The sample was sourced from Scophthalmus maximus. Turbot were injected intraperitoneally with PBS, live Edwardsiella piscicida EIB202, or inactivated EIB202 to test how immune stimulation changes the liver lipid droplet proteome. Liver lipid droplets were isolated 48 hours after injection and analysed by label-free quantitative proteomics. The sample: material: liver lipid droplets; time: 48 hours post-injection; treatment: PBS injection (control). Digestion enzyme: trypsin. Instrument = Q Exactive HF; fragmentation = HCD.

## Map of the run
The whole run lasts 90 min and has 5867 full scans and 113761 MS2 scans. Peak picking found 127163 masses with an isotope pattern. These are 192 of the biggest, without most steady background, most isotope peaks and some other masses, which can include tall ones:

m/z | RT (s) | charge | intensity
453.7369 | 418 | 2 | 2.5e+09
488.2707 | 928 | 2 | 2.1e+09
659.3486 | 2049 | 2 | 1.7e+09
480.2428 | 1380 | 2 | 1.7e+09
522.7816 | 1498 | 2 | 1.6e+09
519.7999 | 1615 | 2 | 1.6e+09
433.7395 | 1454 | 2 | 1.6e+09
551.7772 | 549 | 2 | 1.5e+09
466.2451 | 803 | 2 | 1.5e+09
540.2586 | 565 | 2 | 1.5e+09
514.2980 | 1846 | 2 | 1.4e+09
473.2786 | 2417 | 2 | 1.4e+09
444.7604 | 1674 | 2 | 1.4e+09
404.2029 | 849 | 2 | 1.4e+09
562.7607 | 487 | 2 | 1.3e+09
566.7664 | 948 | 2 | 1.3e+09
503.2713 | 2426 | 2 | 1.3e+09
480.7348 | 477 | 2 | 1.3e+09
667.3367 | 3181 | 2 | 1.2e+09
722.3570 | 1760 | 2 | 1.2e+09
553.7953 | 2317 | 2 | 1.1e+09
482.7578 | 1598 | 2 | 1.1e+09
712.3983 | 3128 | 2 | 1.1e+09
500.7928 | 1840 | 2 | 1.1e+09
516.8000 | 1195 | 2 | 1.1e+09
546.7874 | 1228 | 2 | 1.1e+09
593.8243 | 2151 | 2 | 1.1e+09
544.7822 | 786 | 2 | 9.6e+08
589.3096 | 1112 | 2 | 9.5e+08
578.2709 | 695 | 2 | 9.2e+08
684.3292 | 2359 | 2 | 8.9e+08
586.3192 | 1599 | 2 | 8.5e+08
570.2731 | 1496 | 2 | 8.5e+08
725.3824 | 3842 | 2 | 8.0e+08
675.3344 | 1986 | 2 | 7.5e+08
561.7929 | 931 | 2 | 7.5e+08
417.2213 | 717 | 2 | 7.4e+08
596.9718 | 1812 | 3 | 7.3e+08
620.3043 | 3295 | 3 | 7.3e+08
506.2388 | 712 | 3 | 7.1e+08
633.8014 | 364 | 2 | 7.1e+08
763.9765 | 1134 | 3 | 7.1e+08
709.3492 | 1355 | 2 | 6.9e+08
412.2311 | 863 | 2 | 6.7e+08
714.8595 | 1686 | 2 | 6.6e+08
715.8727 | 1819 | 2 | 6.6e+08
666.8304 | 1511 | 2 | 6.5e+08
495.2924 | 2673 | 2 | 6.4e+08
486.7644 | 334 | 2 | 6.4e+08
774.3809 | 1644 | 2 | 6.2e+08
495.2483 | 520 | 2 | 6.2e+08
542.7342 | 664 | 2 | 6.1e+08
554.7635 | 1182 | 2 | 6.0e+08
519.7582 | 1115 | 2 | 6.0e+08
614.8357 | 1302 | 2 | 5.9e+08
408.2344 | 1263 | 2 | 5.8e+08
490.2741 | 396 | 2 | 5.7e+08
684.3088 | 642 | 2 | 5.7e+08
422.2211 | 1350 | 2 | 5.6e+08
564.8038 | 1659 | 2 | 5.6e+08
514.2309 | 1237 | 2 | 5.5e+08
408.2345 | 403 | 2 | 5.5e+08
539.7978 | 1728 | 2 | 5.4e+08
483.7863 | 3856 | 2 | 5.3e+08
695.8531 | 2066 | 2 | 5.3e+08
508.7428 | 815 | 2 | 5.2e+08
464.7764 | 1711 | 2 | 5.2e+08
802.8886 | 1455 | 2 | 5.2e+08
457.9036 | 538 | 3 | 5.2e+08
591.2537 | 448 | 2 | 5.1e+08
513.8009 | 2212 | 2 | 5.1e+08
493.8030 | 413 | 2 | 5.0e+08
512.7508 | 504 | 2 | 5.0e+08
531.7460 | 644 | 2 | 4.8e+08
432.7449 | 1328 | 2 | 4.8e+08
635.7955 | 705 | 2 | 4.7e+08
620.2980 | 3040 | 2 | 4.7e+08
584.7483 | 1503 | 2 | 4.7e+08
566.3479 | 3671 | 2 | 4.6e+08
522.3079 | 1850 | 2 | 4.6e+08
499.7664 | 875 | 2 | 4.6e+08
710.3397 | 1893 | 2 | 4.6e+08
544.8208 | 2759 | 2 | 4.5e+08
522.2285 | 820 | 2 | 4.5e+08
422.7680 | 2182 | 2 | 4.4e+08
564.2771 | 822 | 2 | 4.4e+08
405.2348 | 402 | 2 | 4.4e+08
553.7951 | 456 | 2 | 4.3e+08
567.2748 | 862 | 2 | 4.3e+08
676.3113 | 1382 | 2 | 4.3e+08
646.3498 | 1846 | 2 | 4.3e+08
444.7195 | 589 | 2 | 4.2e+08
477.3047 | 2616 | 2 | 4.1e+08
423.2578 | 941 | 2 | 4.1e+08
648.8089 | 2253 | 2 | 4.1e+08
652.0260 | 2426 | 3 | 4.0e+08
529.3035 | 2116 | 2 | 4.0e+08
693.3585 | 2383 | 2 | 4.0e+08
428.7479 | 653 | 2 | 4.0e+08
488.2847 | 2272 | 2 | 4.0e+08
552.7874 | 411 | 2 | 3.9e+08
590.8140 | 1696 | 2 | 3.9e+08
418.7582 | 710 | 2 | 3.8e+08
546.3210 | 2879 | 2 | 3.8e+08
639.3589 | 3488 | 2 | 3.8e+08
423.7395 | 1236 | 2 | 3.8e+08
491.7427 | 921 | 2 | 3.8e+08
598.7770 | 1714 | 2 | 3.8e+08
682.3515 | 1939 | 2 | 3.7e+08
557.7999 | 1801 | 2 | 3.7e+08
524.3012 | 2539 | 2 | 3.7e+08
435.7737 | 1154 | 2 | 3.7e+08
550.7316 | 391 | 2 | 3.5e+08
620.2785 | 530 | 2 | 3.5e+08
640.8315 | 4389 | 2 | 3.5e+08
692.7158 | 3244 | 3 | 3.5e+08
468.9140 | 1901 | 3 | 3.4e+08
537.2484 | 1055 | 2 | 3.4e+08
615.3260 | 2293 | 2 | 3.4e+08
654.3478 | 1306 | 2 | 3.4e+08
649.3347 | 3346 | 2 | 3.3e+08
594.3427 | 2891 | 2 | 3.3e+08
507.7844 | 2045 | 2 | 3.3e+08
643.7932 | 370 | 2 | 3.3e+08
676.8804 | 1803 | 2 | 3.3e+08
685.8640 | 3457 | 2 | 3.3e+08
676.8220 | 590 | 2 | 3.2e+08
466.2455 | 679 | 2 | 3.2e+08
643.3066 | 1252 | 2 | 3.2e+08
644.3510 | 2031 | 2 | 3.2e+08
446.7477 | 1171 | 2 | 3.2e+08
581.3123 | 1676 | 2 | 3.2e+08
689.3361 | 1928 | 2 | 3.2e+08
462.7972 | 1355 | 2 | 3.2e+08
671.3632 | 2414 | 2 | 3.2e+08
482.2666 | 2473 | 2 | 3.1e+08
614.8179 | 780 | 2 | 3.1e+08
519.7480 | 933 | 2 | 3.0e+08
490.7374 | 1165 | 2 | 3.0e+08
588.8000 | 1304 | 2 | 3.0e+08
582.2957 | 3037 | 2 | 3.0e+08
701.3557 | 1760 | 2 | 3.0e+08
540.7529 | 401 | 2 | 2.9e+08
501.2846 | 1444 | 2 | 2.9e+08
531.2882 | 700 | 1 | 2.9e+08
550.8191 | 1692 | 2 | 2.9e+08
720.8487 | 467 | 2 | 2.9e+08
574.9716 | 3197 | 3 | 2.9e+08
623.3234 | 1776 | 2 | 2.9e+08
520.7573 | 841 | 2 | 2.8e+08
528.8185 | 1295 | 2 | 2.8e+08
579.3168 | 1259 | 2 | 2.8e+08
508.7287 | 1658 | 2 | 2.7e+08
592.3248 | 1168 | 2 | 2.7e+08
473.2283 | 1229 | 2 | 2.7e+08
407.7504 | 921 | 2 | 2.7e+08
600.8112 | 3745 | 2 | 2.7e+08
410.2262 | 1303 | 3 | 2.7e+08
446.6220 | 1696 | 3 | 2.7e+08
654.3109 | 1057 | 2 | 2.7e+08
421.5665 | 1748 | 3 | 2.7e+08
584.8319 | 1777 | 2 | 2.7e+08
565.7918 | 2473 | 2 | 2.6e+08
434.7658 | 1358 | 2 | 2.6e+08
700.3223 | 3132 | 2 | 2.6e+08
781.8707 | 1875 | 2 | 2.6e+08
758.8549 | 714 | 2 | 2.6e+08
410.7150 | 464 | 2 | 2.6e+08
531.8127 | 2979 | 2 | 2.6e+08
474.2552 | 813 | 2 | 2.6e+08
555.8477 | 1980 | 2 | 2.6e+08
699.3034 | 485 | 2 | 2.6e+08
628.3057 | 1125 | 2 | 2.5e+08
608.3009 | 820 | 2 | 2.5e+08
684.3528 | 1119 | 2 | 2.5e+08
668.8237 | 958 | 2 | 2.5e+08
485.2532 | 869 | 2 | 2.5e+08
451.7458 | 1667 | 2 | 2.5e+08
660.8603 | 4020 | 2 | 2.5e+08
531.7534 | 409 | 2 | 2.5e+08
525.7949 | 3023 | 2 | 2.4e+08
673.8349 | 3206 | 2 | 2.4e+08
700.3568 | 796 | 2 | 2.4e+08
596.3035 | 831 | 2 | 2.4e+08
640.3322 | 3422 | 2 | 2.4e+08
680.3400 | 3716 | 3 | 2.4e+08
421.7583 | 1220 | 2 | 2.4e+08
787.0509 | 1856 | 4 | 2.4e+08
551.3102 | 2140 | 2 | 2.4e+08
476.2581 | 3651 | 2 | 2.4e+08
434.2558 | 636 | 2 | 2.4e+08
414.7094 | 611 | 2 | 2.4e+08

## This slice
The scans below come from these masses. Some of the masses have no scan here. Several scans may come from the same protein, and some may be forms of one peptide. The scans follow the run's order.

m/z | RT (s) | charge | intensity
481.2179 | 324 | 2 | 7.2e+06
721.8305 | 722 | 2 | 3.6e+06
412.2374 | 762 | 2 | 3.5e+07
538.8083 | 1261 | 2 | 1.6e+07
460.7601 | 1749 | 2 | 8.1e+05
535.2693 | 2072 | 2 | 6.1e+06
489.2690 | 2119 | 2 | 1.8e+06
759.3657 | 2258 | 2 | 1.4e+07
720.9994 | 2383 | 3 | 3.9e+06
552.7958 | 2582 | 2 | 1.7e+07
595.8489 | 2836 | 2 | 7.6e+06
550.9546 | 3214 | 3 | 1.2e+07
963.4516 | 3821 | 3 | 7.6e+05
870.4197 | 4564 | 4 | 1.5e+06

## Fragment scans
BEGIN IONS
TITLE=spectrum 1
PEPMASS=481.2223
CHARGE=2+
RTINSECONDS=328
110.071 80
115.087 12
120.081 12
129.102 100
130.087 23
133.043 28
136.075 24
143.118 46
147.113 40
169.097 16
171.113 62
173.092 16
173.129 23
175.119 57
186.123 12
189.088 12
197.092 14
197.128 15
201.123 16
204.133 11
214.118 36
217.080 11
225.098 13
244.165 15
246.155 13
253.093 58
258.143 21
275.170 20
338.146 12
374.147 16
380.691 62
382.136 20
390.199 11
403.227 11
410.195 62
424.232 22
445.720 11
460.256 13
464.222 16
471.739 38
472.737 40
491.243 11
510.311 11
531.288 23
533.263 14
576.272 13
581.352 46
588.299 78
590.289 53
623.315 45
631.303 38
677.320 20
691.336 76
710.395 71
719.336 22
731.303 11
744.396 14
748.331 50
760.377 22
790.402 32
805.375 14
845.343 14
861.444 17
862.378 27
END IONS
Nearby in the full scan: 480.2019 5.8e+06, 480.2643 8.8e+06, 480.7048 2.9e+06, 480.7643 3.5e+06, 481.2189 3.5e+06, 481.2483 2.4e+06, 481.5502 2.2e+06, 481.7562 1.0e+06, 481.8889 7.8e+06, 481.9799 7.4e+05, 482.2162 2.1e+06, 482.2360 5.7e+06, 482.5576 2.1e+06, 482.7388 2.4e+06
Assigned peaks:
ion	m/z
y1 +K	147.113
y2 +Q	275.170
y3 +D	390.199
y4 +T	491.243
y5 +P	588.299
y6 +C(cam)	748.331
y7 +N	862.378
b2 +VN	214.118
b3 +C(cam)	374.147
y1-H2O	129.102
y1-NH3	130.087
y2-NH3	258.143
y6-NH3	731.303
y7-NH3	845.343
b2-NH3	197.092
a2	186.123
imm(C(cam))	133.043
Best candidate: VNC(cam)PTDQK
Est. probability: 0.99

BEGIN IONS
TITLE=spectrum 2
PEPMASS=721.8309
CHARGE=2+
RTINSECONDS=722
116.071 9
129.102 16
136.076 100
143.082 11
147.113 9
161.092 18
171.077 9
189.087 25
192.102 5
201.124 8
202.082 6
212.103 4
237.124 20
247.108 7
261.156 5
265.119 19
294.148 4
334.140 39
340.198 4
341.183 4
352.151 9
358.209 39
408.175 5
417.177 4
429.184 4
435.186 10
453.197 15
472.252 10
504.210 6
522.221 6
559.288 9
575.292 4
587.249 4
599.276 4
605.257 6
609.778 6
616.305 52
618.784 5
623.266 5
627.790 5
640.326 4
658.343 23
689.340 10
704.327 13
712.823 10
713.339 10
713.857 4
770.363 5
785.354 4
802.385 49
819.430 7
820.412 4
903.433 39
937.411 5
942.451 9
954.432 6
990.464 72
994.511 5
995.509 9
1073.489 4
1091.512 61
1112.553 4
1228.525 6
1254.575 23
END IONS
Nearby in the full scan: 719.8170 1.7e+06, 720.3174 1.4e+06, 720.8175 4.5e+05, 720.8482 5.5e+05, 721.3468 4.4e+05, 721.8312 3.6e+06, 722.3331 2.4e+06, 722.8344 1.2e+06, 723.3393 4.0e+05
Assigned peaks:
ion	m/z
y1 +K	147.113
y2 +N	261.156
y3 +P	358.209
y4 +N	472.252
y5 +S	559.288
y6 +G	616.305
y7 +W	802.385
y8 +T	903.433
y9 +S	990.464
y10 +T	1091.512
y11 +Y	1254.575
y11^2	627.790
b2 +ST	189.087
b3 +Y	352.151
b4 +T	453.197
y1-H2O	129.102
y3-H2O	340.198
y3-NH3	341.183
y6-NH3	599.276
y7-NH3	785.354
y11-H2O^2	618.784
b2-H2O	171.077
b3-H2O	334.140
b4-H2O	435.186
b5-H2O	522.221
b6-H2O	623.266
a2	161.092
precursor-H2O^2	712.823
internal SN	202.082
internal NP	212.103
internal TY-CO	237.124
internal TY-H2O	247.108
internal TY	265.119
imm(Y)	136.076
Best candidate: STYTSTWGSNPNK
Est. probability: 0.99

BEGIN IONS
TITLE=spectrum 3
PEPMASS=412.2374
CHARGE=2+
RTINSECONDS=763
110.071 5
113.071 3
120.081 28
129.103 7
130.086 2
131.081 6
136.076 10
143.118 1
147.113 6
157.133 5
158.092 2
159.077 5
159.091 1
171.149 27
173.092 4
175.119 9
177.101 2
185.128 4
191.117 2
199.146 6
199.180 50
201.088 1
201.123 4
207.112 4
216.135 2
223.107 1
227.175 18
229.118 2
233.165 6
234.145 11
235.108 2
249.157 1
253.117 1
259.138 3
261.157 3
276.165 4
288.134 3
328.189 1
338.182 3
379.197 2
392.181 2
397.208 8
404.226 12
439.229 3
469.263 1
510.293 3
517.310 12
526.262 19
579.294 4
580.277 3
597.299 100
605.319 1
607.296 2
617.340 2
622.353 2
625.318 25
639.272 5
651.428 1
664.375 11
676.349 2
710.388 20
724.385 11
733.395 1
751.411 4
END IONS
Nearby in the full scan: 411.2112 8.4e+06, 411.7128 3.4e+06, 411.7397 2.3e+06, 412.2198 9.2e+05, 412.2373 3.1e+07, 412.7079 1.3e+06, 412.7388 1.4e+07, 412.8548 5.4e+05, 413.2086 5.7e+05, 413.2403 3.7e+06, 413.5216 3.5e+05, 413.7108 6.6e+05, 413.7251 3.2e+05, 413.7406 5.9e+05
Assigned peaks:
ion	m/z
y1 +R	175.119
y2 +T	276.165
y3 +Y	439.229
y4 +S	526.262
y5 +A	597.299
y6 +L	710.388
b2 +LL	227.175
y1-NH3	158.092
y2-NH3	259.138
y5-H2O	579.294
y5-NH3	580.277
a2	199.180
internal AS-CO	131.081
internal LA-CO	157.133
internal AS	159.077
internal LA	185.128
imm(Y)	136.076
Best candidate: LLASYTR
Est. probability: 0.99

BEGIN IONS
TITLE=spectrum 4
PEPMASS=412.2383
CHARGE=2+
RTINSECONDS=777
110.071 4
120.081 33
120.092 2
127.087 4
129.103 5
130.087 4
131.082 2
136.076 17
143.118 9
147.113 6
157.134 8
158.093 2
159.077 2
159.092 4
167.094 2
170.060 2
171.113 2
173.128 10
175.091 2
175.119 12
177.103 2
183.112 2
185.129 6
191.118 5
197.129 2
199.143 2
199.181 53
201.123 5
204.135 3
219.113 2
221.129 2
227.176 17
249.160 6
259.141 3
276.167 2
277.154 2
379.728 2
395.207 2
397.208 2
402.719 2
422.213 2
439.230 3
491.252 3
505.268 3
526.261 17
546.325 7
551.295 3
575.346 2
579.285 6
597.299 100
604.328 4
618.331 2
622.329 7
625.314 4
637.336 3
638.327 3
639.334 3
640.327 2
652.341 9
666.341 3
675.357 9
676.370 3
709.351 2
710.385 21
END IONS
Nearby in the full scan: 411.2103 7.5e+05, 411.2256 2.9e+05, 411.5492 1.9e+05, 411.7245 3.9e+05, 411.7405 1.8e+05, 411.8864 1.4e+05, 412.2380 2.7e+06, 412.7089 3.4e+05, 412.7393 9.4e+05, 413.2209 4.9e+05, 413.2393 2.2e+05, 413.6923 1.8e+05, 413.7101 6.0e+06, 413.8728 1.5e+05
The same precursor as scan 3 and at about the same time. Shared peaks include scan 3's b2, y1, y2, y3, y4, y5 and y6.
Assigned peaks:
ion	m/z
y1 +R	175.119
y2 +T	276.167
y3 +Y	439.230
y4 +S	526.261
y5 +A	597.299
y6 +L	710.385
b2 +LL	227.176
y1-NH3	158.093
y2-NH3	259.141
y5-H2O	579.285
a2	199.181
internal AS-CO	131.082
internal LA-CO	157.134
internal AS	159.077
internal LA	185.129
imm(Y)	136.076
Best candidate: LLASYTR
Est. probability: 0.99

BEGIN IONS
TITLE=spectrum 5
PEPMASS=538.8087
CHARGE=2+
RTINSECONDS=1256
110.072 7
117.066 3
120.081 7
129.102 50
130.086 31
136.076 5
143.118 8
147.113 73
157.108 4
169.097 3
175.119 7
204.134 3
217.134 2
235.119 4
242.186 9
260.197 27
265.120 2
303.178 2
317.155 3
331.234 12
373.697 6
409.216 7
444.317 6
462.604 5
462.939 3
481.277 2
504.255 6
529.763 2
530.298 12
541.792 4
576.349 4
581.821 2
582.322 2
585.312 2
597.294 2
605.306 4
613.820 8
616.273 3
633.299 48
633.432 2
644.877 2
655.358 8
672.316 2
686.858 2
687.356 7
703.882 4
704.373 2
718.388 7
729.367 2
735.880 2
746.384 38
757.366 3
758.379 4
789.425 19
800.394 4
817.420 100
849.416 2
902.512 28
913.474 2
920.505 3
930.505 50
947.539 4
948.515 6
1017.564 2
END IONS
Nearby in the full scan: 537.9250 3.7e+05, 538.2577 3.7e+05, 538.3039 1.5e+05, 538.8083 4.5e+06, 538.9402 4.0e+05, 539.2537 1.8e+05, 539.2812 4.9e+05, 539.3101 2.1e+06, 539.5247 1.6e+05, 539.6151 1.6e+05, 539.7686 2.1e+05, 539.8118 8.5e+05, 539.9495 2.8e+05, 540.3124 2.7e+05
Assigned peaks:
ion	m/z
y1 +K	147.113
y2 +L	260.197
y3 +A	331.234
y4 +I	444.317
y8	920.505
b4	504.255
b5 +E	633.299
b5^2	317.155
b6 +I	746.384
b6^2	373.697
b7 +A	817.420
b7^2	409.216
b8 +L	930.505
y1-H2O	129.102
y1-NH3	130.086
y2-H2O	242.186
b5-NH3	616.273
b7-NH3	800.394
b8-NH3	913.474
a5	605.306
a6	718.388
a7	789.425
a8	902.512
precursor-NH3^2	530.298
imm(F)	120.081
Best candidate: RFAEEIALK
Est. probability: 0.99

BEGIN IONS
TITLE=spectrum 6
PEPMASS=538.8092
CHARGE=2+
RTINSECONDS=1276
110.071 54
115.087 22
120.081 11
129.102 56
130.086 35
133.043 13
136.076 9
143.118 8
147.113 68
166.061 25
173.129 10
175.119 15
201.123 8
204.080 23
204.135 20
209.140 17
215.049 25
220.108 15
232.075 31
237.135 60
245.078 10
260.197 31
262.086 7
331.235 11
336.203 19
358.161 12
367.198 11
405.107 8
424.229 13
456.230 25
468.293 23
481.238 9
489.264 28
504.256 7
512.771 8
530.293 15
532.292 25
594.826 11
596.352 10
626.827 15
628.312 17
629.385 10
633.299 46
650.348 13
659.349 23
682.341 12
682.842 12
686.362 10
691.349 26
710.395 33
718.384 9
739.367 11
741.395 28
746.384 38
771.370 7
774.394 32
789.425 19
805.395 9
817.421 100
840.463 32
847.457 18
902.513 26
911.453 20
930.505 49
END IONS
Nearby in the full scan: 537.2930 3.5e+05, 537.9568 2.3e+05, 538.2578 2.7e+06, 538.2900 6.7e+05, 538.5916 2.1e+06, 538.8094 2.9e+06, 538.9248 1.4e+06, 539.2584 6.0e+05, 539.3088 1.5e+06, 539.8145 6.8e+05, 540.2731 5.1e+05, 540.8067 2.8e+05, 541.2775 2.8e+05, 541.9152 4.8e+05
The same precursor as scan 5 and at about the same time. Recurring here: scan 5's b4, b5, b6, b7, b8, y1, y2 and y3.
Assigned peaks:
ion	m/z
y1 +K	147.113
y2 +L	260.197
y3 +A	331.235
b4	504.256
b5 +E	633.299
b6 +I	746.384
b7 +A	817.421
b8 +L	930.505
y1-H2O	129.102
y1-NH3	130.086
a6	718.384
a7	789.425
a8	902.513
precursor-NH3^2	530.293
imm(F)	120.081
Best candidate: RFAEEIALK
Est. probability: 0.99

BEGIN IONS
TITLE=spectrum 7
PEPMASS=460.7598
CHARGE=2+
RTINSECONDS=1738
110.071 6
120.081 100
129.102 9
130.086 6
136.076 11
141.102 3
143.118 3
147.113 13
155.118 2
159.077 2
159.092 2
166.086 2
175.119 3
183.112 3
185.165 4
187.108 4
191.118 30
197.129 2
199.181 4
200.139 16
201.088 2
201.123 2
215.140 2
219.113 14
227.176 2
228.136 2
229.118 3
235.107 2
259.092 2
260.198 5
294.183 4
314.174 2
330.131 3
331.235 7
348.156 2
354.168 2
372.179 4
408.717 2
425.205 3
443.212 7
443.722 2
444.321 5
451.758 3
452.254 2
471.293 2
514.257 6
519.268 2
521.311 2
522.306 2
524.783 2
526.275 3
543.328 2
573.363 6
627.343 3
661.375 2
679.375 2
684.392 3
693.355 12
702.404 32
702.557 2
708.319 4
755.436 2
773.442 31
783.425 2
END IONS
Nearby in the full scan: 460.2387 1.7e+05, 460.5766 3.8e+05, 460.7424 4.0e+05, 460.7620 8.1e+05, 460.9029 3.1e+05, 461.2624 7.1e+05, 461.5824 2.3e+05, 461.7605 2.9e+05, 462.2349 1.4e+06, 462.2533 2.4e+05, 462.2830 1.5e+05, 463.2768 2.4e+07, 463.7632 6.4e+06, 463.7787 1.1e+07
Against scan 5, this peptide measures about 156.10 Da lighter. Shared peaks include that scan's y1, y2, y3 and y4. Shifted by that mass: scan 5's b4 to 348.156 (b3 here).
Assigned peaks:
ion	m/z
y1 +K	147.113
y2 +L	260.198
y3 +A	331.235
y4 +I	444.321
y5 +E	573.363
y6 +E	702.404
y7 +A	773.442
b2 +FA	219.113
b3 +E	348.156
y1-H2O	129.102
y1-NH3	130.086
y6-H2O	684.392
y7-H2O	755.436
a2	191.118
precursor-H2O^2	451.758
internal AE	201.088
internal EE	259.092
internal EIA	314.174
internal AEE	330.131
internal EEI-H2O	354.168
internal EEI	372.179
internal AEEI	443.212
imm(F)	120.081
Best candidate: FAEEIALK
Est. probability: 0.99

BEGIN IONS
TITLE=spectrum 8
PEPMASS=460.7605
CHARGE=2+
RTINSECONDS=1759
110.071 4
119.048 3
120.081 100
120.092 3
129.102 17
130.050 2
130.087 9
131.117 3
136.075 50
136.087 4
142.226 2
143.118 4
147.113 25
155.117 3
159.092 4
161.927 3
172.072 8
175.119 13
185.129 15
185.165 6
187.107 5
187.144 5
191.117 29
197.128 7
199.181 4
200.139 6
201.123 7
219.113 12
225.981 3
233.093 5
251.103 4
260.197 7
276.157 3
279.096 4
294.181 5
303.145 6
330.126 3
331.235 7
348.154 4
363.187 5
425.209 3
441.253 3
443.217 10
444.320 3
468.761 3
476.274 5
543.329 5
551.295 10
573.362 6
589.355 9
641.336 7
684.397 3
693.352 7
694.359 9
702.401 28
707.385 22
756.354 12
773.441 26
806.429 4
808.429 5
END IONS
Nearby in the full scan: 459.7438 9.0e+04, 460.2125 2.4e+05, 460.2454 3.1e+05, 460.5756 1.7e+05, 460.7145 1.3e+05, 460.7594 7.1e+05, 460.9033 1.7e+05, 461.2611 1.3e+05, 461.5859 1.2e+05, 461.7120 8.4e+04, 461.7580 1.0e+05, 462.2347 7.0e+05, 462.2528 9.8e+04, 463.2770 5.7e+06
Same precursor as scan 7 and at about the same time. Shared peaks include scan 7's b3, y1, y2, y3, y4, y5, y6 and y7.
Assigned peaks:
ion	m/z
y1 +K	147.113
y2 +L	260.197
y3 +A	331.235
y4 +I	444.320
y5 +E	573.362
y6 +E	702.401
y7 +A	773.441
b2 +FA	219.113
b3 +E	348.154
y1-H2O	129.102
y1-NH3	130.087
y6-H2O	684.397
a2	191.117
internal IA	185.129
internal AEEI	443.217
imm(F)	120.081
Best candidate: FAEEIALK
Est. probability: 0.99

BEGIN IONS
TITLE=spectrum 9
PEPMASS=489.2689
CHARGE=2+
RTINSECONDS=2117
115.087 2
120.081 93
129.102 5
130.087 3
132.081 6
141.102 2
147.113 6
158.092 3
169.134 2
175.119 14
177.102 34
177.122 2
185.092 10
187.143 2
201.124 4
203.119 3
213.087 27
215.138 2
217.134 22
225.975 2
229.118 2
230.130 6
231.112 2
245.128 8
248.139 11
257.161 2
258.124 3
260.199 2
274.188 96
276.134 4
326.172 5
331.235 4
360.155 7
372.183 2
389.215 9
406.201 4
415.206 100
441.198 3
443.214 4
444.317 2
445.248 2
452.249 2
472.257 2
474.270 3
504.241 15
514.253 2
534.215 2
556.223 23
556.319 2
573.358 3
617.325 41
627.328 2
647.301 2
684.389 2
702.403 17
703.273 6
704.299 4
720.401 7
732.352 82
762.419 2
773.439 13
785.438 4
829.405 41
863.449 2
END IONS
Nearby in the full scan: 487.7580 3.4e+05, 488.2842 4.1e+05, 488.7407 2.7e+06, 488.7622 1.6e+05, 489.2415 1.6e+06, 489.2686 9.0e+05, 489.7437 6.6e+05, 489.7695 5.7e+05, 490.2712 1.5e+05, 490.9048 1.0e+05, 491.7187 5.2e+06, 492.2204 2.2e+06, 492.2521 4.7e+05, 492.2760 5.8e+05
Relative to scan 8, the neutral mass is about 57.02 Da heavier. Shared peaks include scan 8's y1, y2, y3, y4, y5, y6 and y7. Shifted by that mass: scan 8's b2 to 276.134.
Assigned peaks:
ion	m/z
y1 +K	147.113
y2 +L	260.199
y3 +A	331.235
y4 +I	444.317
y5 +E	573.358
y6 +E	702.403
y7 +A	773.439
b2 +(cam)-FA	276.134
b4 +EE	534.215
b5 +I	647.301
y1-H2O	129.102
y1-NH3	130.087
y6-H2O	684.389
b2-H2O	258.124
a1	177.102
a2	248.139
internal AEEI	443.214
imm(F)	120.081
Best candidate: (cam)-FAEEIALK
Est. probability: 0.75

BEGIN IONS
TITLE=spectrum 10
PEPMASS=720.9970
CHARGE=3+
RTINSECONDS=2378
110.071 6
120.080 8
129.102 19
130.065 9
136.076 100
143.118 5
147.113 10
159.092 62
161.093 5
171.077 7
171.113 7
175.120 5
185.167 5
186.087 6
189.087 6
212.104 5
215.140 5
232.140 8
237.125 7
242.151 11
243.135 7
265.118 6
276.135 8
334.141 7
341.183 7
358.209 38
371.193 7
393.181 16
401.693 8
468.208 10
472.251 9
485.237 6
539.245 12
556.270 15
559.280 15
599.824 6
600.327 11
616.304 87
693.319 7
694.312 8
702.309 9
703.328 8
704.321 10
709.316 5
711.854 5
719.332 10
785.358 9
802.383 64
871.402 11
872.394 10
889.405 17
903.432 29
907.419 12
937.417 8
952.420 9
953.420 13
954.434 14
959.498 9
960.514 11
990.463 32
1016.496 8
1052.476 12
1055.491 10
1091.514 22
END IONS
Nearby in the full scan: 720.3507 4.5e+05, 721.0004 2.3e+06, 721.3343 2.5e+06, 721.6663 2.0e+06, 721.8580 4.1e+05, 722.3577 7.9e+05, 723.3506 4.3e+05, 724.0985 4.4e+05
Against scan 2, the neutral mass is about 718.32 Da heavier. Recurring here: scan 2's y3, y4, y5, y6, y7, y8, y9 and y10. Shifted by that mass: that scan's b2 to 907.419 (b9 here).
Assigned peaks:
ion	m/z
y1 +K	147.113
y3 +PN	358.209
y4 +N	472.251
y5 +S	559.280
y6 +G	616.304
y7 +W	802.383
y7^2	401.693
y8 +T	903.432
y9 +S	990.463
y10 +T	1091.514
b3 +AGL	242.151
b4 +E	371.193
b5 +N	485.237
b6 +A	556.270
b7 +Y	719.332
b9 +ST	907.419
y1-H2O	129.102
y3-NH3	341.183
y7-NH3	785.358
y7-NH3^2	393.181
b5-NH3	468.208
b6-NH3	539.245
b7-NH3	702.309
b9-H2O	889.405
b10-H2O	1052.476
internal GL-CO	143.118
internal ST-CO	161.093
internal ST-H2O	171.077
internal GL	171.113
internal NA	186.087
internal ST	189.087
internal NP	212.104
internal LE-CO	215.140
internal TY-CO	237.125
internal LE	243.135
internal TY	265.118
imm(Y)	136.076
imm(W)	159.092
Best candidate: AGLENAYSTYTSTWGSNPNK
Est. probability: 0.99

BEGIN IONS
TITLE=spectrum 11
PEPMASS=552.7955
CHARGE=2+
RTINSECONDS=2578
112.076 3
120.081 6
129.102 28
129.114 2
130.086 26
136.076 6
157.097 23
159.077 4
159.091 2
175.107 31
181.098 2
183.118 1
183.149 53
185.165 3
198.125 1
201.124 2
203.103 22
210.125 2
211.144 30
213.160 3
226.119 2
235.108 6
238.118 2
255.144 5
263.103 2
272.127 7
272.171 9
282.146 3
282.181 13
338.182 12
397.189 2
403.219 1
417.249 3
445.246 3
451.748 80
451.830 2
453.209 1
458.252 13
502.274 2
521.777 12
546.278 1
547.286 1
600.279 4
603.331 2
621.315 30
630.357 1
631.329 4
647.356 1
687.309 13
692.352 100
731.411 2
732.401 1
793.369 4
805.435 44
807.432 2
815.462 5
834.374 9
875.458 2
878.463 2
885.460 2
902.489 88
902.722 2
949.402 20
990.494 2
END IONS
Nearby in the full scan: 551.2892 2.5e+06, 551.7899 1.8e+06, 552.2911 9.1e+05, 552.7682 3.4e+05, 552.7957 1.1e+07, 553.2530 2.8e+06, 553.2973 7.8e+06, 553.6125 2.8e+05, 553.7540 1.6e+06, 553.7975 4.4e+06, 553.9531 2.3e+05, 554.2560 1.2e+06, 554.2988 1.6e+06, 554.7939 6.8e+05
Assigned peaks:
ion	m/z
y2 +PR	272.171
y3 +W	458.252
y4 +Y	621.315
y5 +A	692.352
y6 +L	805.435
y6^2	403.219
y7 +P	902.489
y7^2	451.748
y8^2 +T	502.274
b2 +TT	203.103
y2-NH3	255.144
y7-NH3	885.460
b3-H2O	282.146
a2	175.107
internal PL-CO	183.149
internal PL	211.144
internal AY	235.108
internal PLA	282.181
internal PLAY	445.246
imm(R)	129.114
imm(Y)	136.076
imm(W)	159.091
Best candidate: TTPLAYWPR
Est. probability: 0.99

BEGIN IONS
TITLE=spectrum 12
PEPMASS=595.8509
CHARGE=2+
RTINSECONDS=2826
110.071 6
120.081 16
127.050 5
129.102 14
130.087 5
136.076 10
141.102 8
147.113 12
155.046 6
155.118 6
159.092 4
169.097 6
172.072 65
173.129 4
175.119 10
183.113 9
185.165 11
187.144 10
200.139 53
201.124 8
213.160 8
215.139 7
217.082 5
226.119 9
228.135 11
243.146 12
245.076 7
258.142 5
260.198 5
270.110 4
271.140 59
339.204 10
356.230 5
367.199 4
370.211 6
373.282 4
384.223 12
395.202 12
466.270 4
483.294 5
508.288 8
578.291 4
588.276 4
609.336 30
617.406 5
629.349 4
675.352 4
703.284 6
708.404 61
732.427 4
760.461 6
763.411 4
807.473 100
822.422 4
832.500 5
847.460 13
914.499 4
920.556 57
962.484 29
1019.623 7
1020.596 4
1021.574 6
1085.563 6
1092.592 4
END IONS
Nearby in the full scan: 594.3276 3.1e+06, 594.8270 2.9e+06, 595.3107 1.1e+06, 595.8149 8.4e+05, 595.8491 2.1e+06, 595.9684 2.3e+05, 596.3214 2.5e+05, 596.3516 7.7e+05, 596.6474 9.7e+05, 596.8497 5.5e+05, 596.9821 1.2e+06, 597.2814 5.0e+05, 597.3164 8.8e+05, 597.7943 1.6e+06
Assigned peaks:
ion	m/z
y1 +R	175.119
y3 +GY	395.202
y4 +L	508.288
y5 +T	609.336
y6 +V	708.404
y7 +V	807.473
y8 +I	920.556
y9 +V	1019.623
b2 +GN	172.072
b3 +V	271.140
b4 +I	384.223
b5 +V	483.294
b2-NH3	155.046
b4-NH3	367.199
b5-NH3	466.270
a3	243.146
a4	356.230
internal VT-CO	173.129
internal VT-H2O	183.113
internal VI-CO	185.165
internal TL-CO	187.144
internal VT	201.124
internal VI	213.160
internal TL	215.139
imm(Y)	136.076
Best candidate: GNVIVVTLGYR
Est. probability: 0.99

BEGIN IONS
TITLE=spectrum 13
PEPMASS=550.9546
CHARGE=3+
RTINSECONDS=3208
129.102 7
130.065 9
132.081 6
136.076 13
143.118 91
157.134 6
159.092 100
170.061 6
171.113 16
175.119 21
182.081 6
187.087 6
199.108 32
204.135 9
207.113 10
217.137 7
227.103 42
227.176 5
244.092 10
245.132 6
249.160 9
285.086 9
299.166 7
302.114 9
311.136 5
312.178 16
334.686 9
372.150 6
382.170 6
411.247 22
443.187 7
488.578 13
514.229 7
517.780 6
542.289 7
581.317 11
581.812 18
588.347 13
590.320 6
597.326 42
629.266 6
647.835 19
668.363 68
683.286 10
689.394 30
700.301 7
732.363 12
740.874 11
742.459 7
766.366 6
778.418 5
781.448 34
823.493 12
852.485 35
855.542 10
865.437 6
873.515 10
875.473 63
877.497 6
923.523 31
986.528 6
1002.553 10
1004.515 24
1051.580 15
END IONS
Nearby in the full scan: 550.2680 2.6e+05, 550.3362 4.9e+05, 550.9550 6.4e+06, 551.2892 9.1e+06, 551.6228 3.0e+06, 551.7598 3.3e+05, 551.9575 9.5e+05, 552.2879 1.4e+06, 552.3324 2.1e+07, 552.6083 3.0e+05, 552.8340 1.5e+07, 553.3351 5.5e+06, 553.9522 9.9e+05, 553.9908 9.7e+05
Assigned peaks:
ion	m/z
y1 +R	175.119
y2 +H	312.178
y3 +V	411.247
y4 +W	597.326
y4^2	299.166
y5 +A	668.363
y5^2	334.686
y6 +I	781.448
y7 +A	852.485
y8 +A	923.523
y9 +Q	1051.580
y10^2 +Q	590.320
y11^2 +D	647.835
y12^2 +W	740.874
b2 +GL	171.113
y9-NH3^2	517.780
y10-NH3^2	581.812
y12-NH3^2	732.363
a2	143.118
internal DQ	244.092
internal WD	302.114
internal DQQ	372.150
internal DQQA	443.187
imm(W)	159.092
Best candidate: GLWDQQAAIAWVHR
Est. probability: 0.99

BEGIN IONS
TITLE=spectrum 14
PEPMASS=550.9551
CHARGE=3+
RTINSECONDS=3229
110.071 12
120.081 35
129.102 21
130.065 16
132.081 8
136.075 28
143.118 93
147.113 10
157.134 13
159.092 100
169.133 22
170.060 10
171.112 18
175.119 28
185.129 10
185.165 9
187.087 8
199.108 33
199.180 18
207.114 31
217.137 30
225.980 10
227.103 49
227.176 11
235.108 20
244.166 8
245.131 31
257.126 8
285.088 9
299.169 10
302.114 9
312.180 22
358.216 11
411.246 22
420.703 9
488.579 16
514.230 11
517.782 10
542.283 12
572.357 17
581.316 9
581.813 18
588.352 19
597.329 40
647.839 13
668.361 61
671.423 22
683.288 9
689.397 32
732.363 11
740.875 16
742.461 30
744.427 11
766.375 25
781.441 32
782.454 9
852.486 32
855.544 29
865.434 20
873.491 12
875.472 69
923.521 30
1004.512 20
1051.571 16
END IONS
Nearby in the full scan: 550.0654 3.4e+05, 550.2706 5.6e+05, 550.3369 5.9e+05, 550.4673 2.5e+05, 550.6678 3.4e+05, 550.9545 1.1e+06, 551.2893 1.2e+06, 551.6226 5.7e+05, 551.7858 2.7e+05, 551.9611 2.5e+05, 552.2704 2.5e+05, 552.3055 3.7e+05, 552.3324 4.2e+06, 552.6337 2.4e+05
The same precursor as scan 13 and at about the same time. Recurring here: that scan's y4^2, y5, y6, y7, y8, y9, y11^2 and y12^2.
Assigned peaks:
ion	m/z
y1 +R	175.119
y2 +H	312.180
y3 +V	411.246
y4 +W	597.329
y4^2	299.169
y5 +A	668.361
y6 +I	781.441
y7 +A	852.486
y8 +A	923.521
y9 +Q	1051.571
y11^2 +DQ	647.839
y12^2 +W	740.875
b2 +GL	171.112
y9-NH3^2	517.782
y10-NH3^2	581.813
y12-NH3^2	732.363
a2	143.118
internal AI-CO	157.134
internal AI	185.129
internal QQ	257.126
internal WD	302.114
imm(H)	110.071
imm(W)	159.092
Best candidate: GLWDQQAAIAWVHR
Est. probability: 0.99

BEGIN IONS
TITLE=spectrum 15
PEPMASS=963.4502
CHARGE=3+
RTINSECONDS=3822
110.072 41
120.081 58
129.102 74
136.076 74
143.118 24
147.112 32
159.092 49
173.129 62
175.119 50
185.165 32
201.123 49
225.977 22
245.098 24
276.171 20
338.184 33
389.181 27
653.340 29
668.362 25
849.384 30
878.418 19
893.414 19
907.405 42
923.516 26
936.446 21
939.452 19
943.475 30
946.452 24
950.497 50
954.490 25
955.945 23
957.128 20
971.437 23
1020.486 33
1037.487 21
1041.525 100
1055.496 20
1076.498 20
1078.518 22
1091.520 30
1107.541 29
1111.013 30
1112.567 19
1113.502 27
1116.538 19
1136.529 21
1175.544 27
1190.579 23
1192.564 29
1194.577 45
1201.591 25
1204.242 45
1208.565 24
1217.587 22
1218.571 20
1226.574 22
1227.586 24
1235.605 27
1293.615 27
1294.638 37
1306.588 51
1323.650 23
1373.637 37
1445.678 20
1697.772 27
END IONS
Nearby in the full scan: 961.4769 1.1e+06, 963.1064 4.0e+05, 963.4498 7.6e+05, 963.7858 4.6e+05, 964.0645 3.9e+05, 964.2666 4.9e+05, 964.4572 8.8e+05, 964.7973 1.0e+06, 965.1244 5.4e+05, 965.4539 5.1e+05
Compared with scan 14, this peptide measures about 1237.49 Da heavier. Shared peaks include that scan's y1, y5 and y8.
Assigned peaks:
ion	m/z
y1 +R	175.119
y5	668.362
y8 +AAI	923.516
y18^2	1041.525
b2 +LS	201.123
a2	173.129
imm(H)	110.072
imm(Y)	136.076
imm(W)	159.092
Best candidate: LSTGDSDMPGNYGLWDQQAAIAWVHR
Est. probability: 0.60

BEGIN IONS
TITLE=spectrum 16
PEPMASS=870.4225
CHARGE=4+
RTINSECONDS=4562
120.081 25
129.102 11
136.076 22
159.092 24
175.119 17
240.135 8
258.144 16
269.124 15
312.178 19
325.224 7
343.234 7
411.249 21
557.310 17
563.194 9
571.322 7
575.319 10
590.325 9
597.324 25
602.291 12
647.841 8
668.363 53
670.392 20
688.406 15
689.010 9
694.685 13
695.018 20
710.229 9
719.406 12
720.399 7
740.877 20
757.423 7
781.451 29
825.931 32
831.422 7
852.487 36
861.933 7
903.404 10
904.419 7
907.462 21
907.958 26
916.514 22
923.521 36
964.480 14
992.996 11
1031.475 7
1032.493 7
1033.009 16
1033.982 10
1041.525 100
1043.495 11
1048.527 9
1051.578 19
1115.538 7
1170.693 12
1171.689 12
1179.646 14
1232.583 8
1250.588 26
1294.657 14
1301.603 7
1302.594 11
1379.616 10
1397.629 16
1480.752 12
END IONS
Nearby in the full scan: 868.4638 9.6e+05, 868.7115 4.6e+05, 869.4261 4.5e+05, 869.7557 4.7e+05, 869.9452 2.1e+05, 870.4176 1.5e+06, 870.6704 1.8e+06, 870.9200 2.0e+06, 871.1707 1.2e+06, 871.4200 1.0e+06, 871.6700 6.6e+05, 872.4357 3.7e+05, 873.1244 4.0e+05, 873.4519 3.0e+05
Relative to scan 14, the neutral mass is about 1827.82 Da heavier. Shared peaks include scan 14's y4, y5, y6, y7, y8, y9, y11^2 and y12^2.
Assigned peaks:
ion	m/z
y1 +R	175.119
y2 +H	312.178
y3 +V	411.249
y4 +W	597.324
y5 +A	668.363
y6 +I	781.451
y7 +A	852.487
y8 +A	923.521
y9 +Q	1051.578
y10 +Q	1179.646
y10^2	590.325
y11 +D	1294.657
y11^2	647.841
y12 +W	1480.752
y12^2	740.877
y14^2 +GL	825.931
y15^2 +Y	907.462
y16^2 +N	964.480
y17^2 +G	992.996
y18^2 +P	1041.525
y18^3	694.685
b3 +VGT	258.144
b6 +LGF	575.319
b7 +L	688.406
b11	1048.527
b13 +SD	1250.588
b14 +M(ox)	1397.629
y18-NH3^2	1033.009
b3-H2O	240.135
b6-H2O	557.310
b7-H2O	670.392
b8-H2O	757.423
b13-H2O	1232.583
b14-H2O	1379.616
a2	129.102
internal PGN	269.124
internal PGNYGL	602.291
imm(F)	120.081
imm(Y)	136.076
imm(W)	159.092
y18^3 13C	695.018
y15^2 13C	907.958
Best candidate: VGTLGFLSTGDSDM(ox)PGNYGLWDQQAAIAWVHR
Est. probability: 0.99

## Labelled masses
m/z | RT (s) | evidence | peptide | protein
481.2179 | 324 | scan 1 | VNC(cam)PTDQK | Carboxylic ester hydrolase (A0A2U9CEF5)
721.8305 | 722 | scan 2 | STYTSTWGSNPNK | Carboxylic ester hydrolase (A0A2U9CEF5)
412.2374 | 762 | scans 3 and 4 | LLASYTR | Carboxylic ester hydrolase (A0A2U9CEF5)
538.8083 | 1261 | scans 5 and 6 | RFAEEIALK | Carboxylic ester hydrolase (A0A2U9CEF5)
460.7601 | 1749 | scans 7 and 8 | FAEEIALK | Carboxylic ester hydrolase (A0A2U9CEF5)
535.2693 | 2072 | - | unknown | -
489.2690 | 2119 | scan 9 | (cam)-FAEEIALK (uncertain) | Carboxylic ester hydrolase (A0A2U9CEF5), if the peptide is right
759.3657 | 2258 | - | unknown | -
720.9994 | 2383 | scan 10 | AGLENAYSTYTSTWGSNPNK | Carboxylic ester hydrolase (A0A2U9CEF5)
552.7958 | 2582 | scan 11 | TTPLAYWPR | Carboxylic ester hydrolase (A0A2U9CEF5)
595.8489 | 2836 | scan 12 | GNVIVVTLGYR | Carboxylic ester hydrolase (A0A2U9CEF5)
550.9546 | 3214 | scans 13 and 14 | GLWDQQAAIAWVHR | Carboxylic ester hydrolase (A0A2U9CEF5)
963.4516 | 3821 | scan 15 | LSTGDSDMPGNYGLWDQQAAIAWVHR (uncertain) | Carboxylic ester hydrolase (A0A2U9CEF5), if the peptide is right
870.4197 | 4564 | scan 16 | VGTLGFLSTGDSDM(ox)PGNYGLWDQQAAIAWVHR | Carboxylic ester hydrolase (A0A2U9CEF5)

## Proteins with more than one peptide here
- Scans 1, 2, 3, 4, 5, 6, 7, 8, 10, 11, 12, 13, 14 and 16: 10 peptides of Carboxylic ester hydrolase (SMAX5B_015133, A0A2U9CEF5). These scans cover residues 175-217, 276-292, 387-393, 398-417 and 492-500 of its 579 residues. Scans 9 and 15 may belong here too.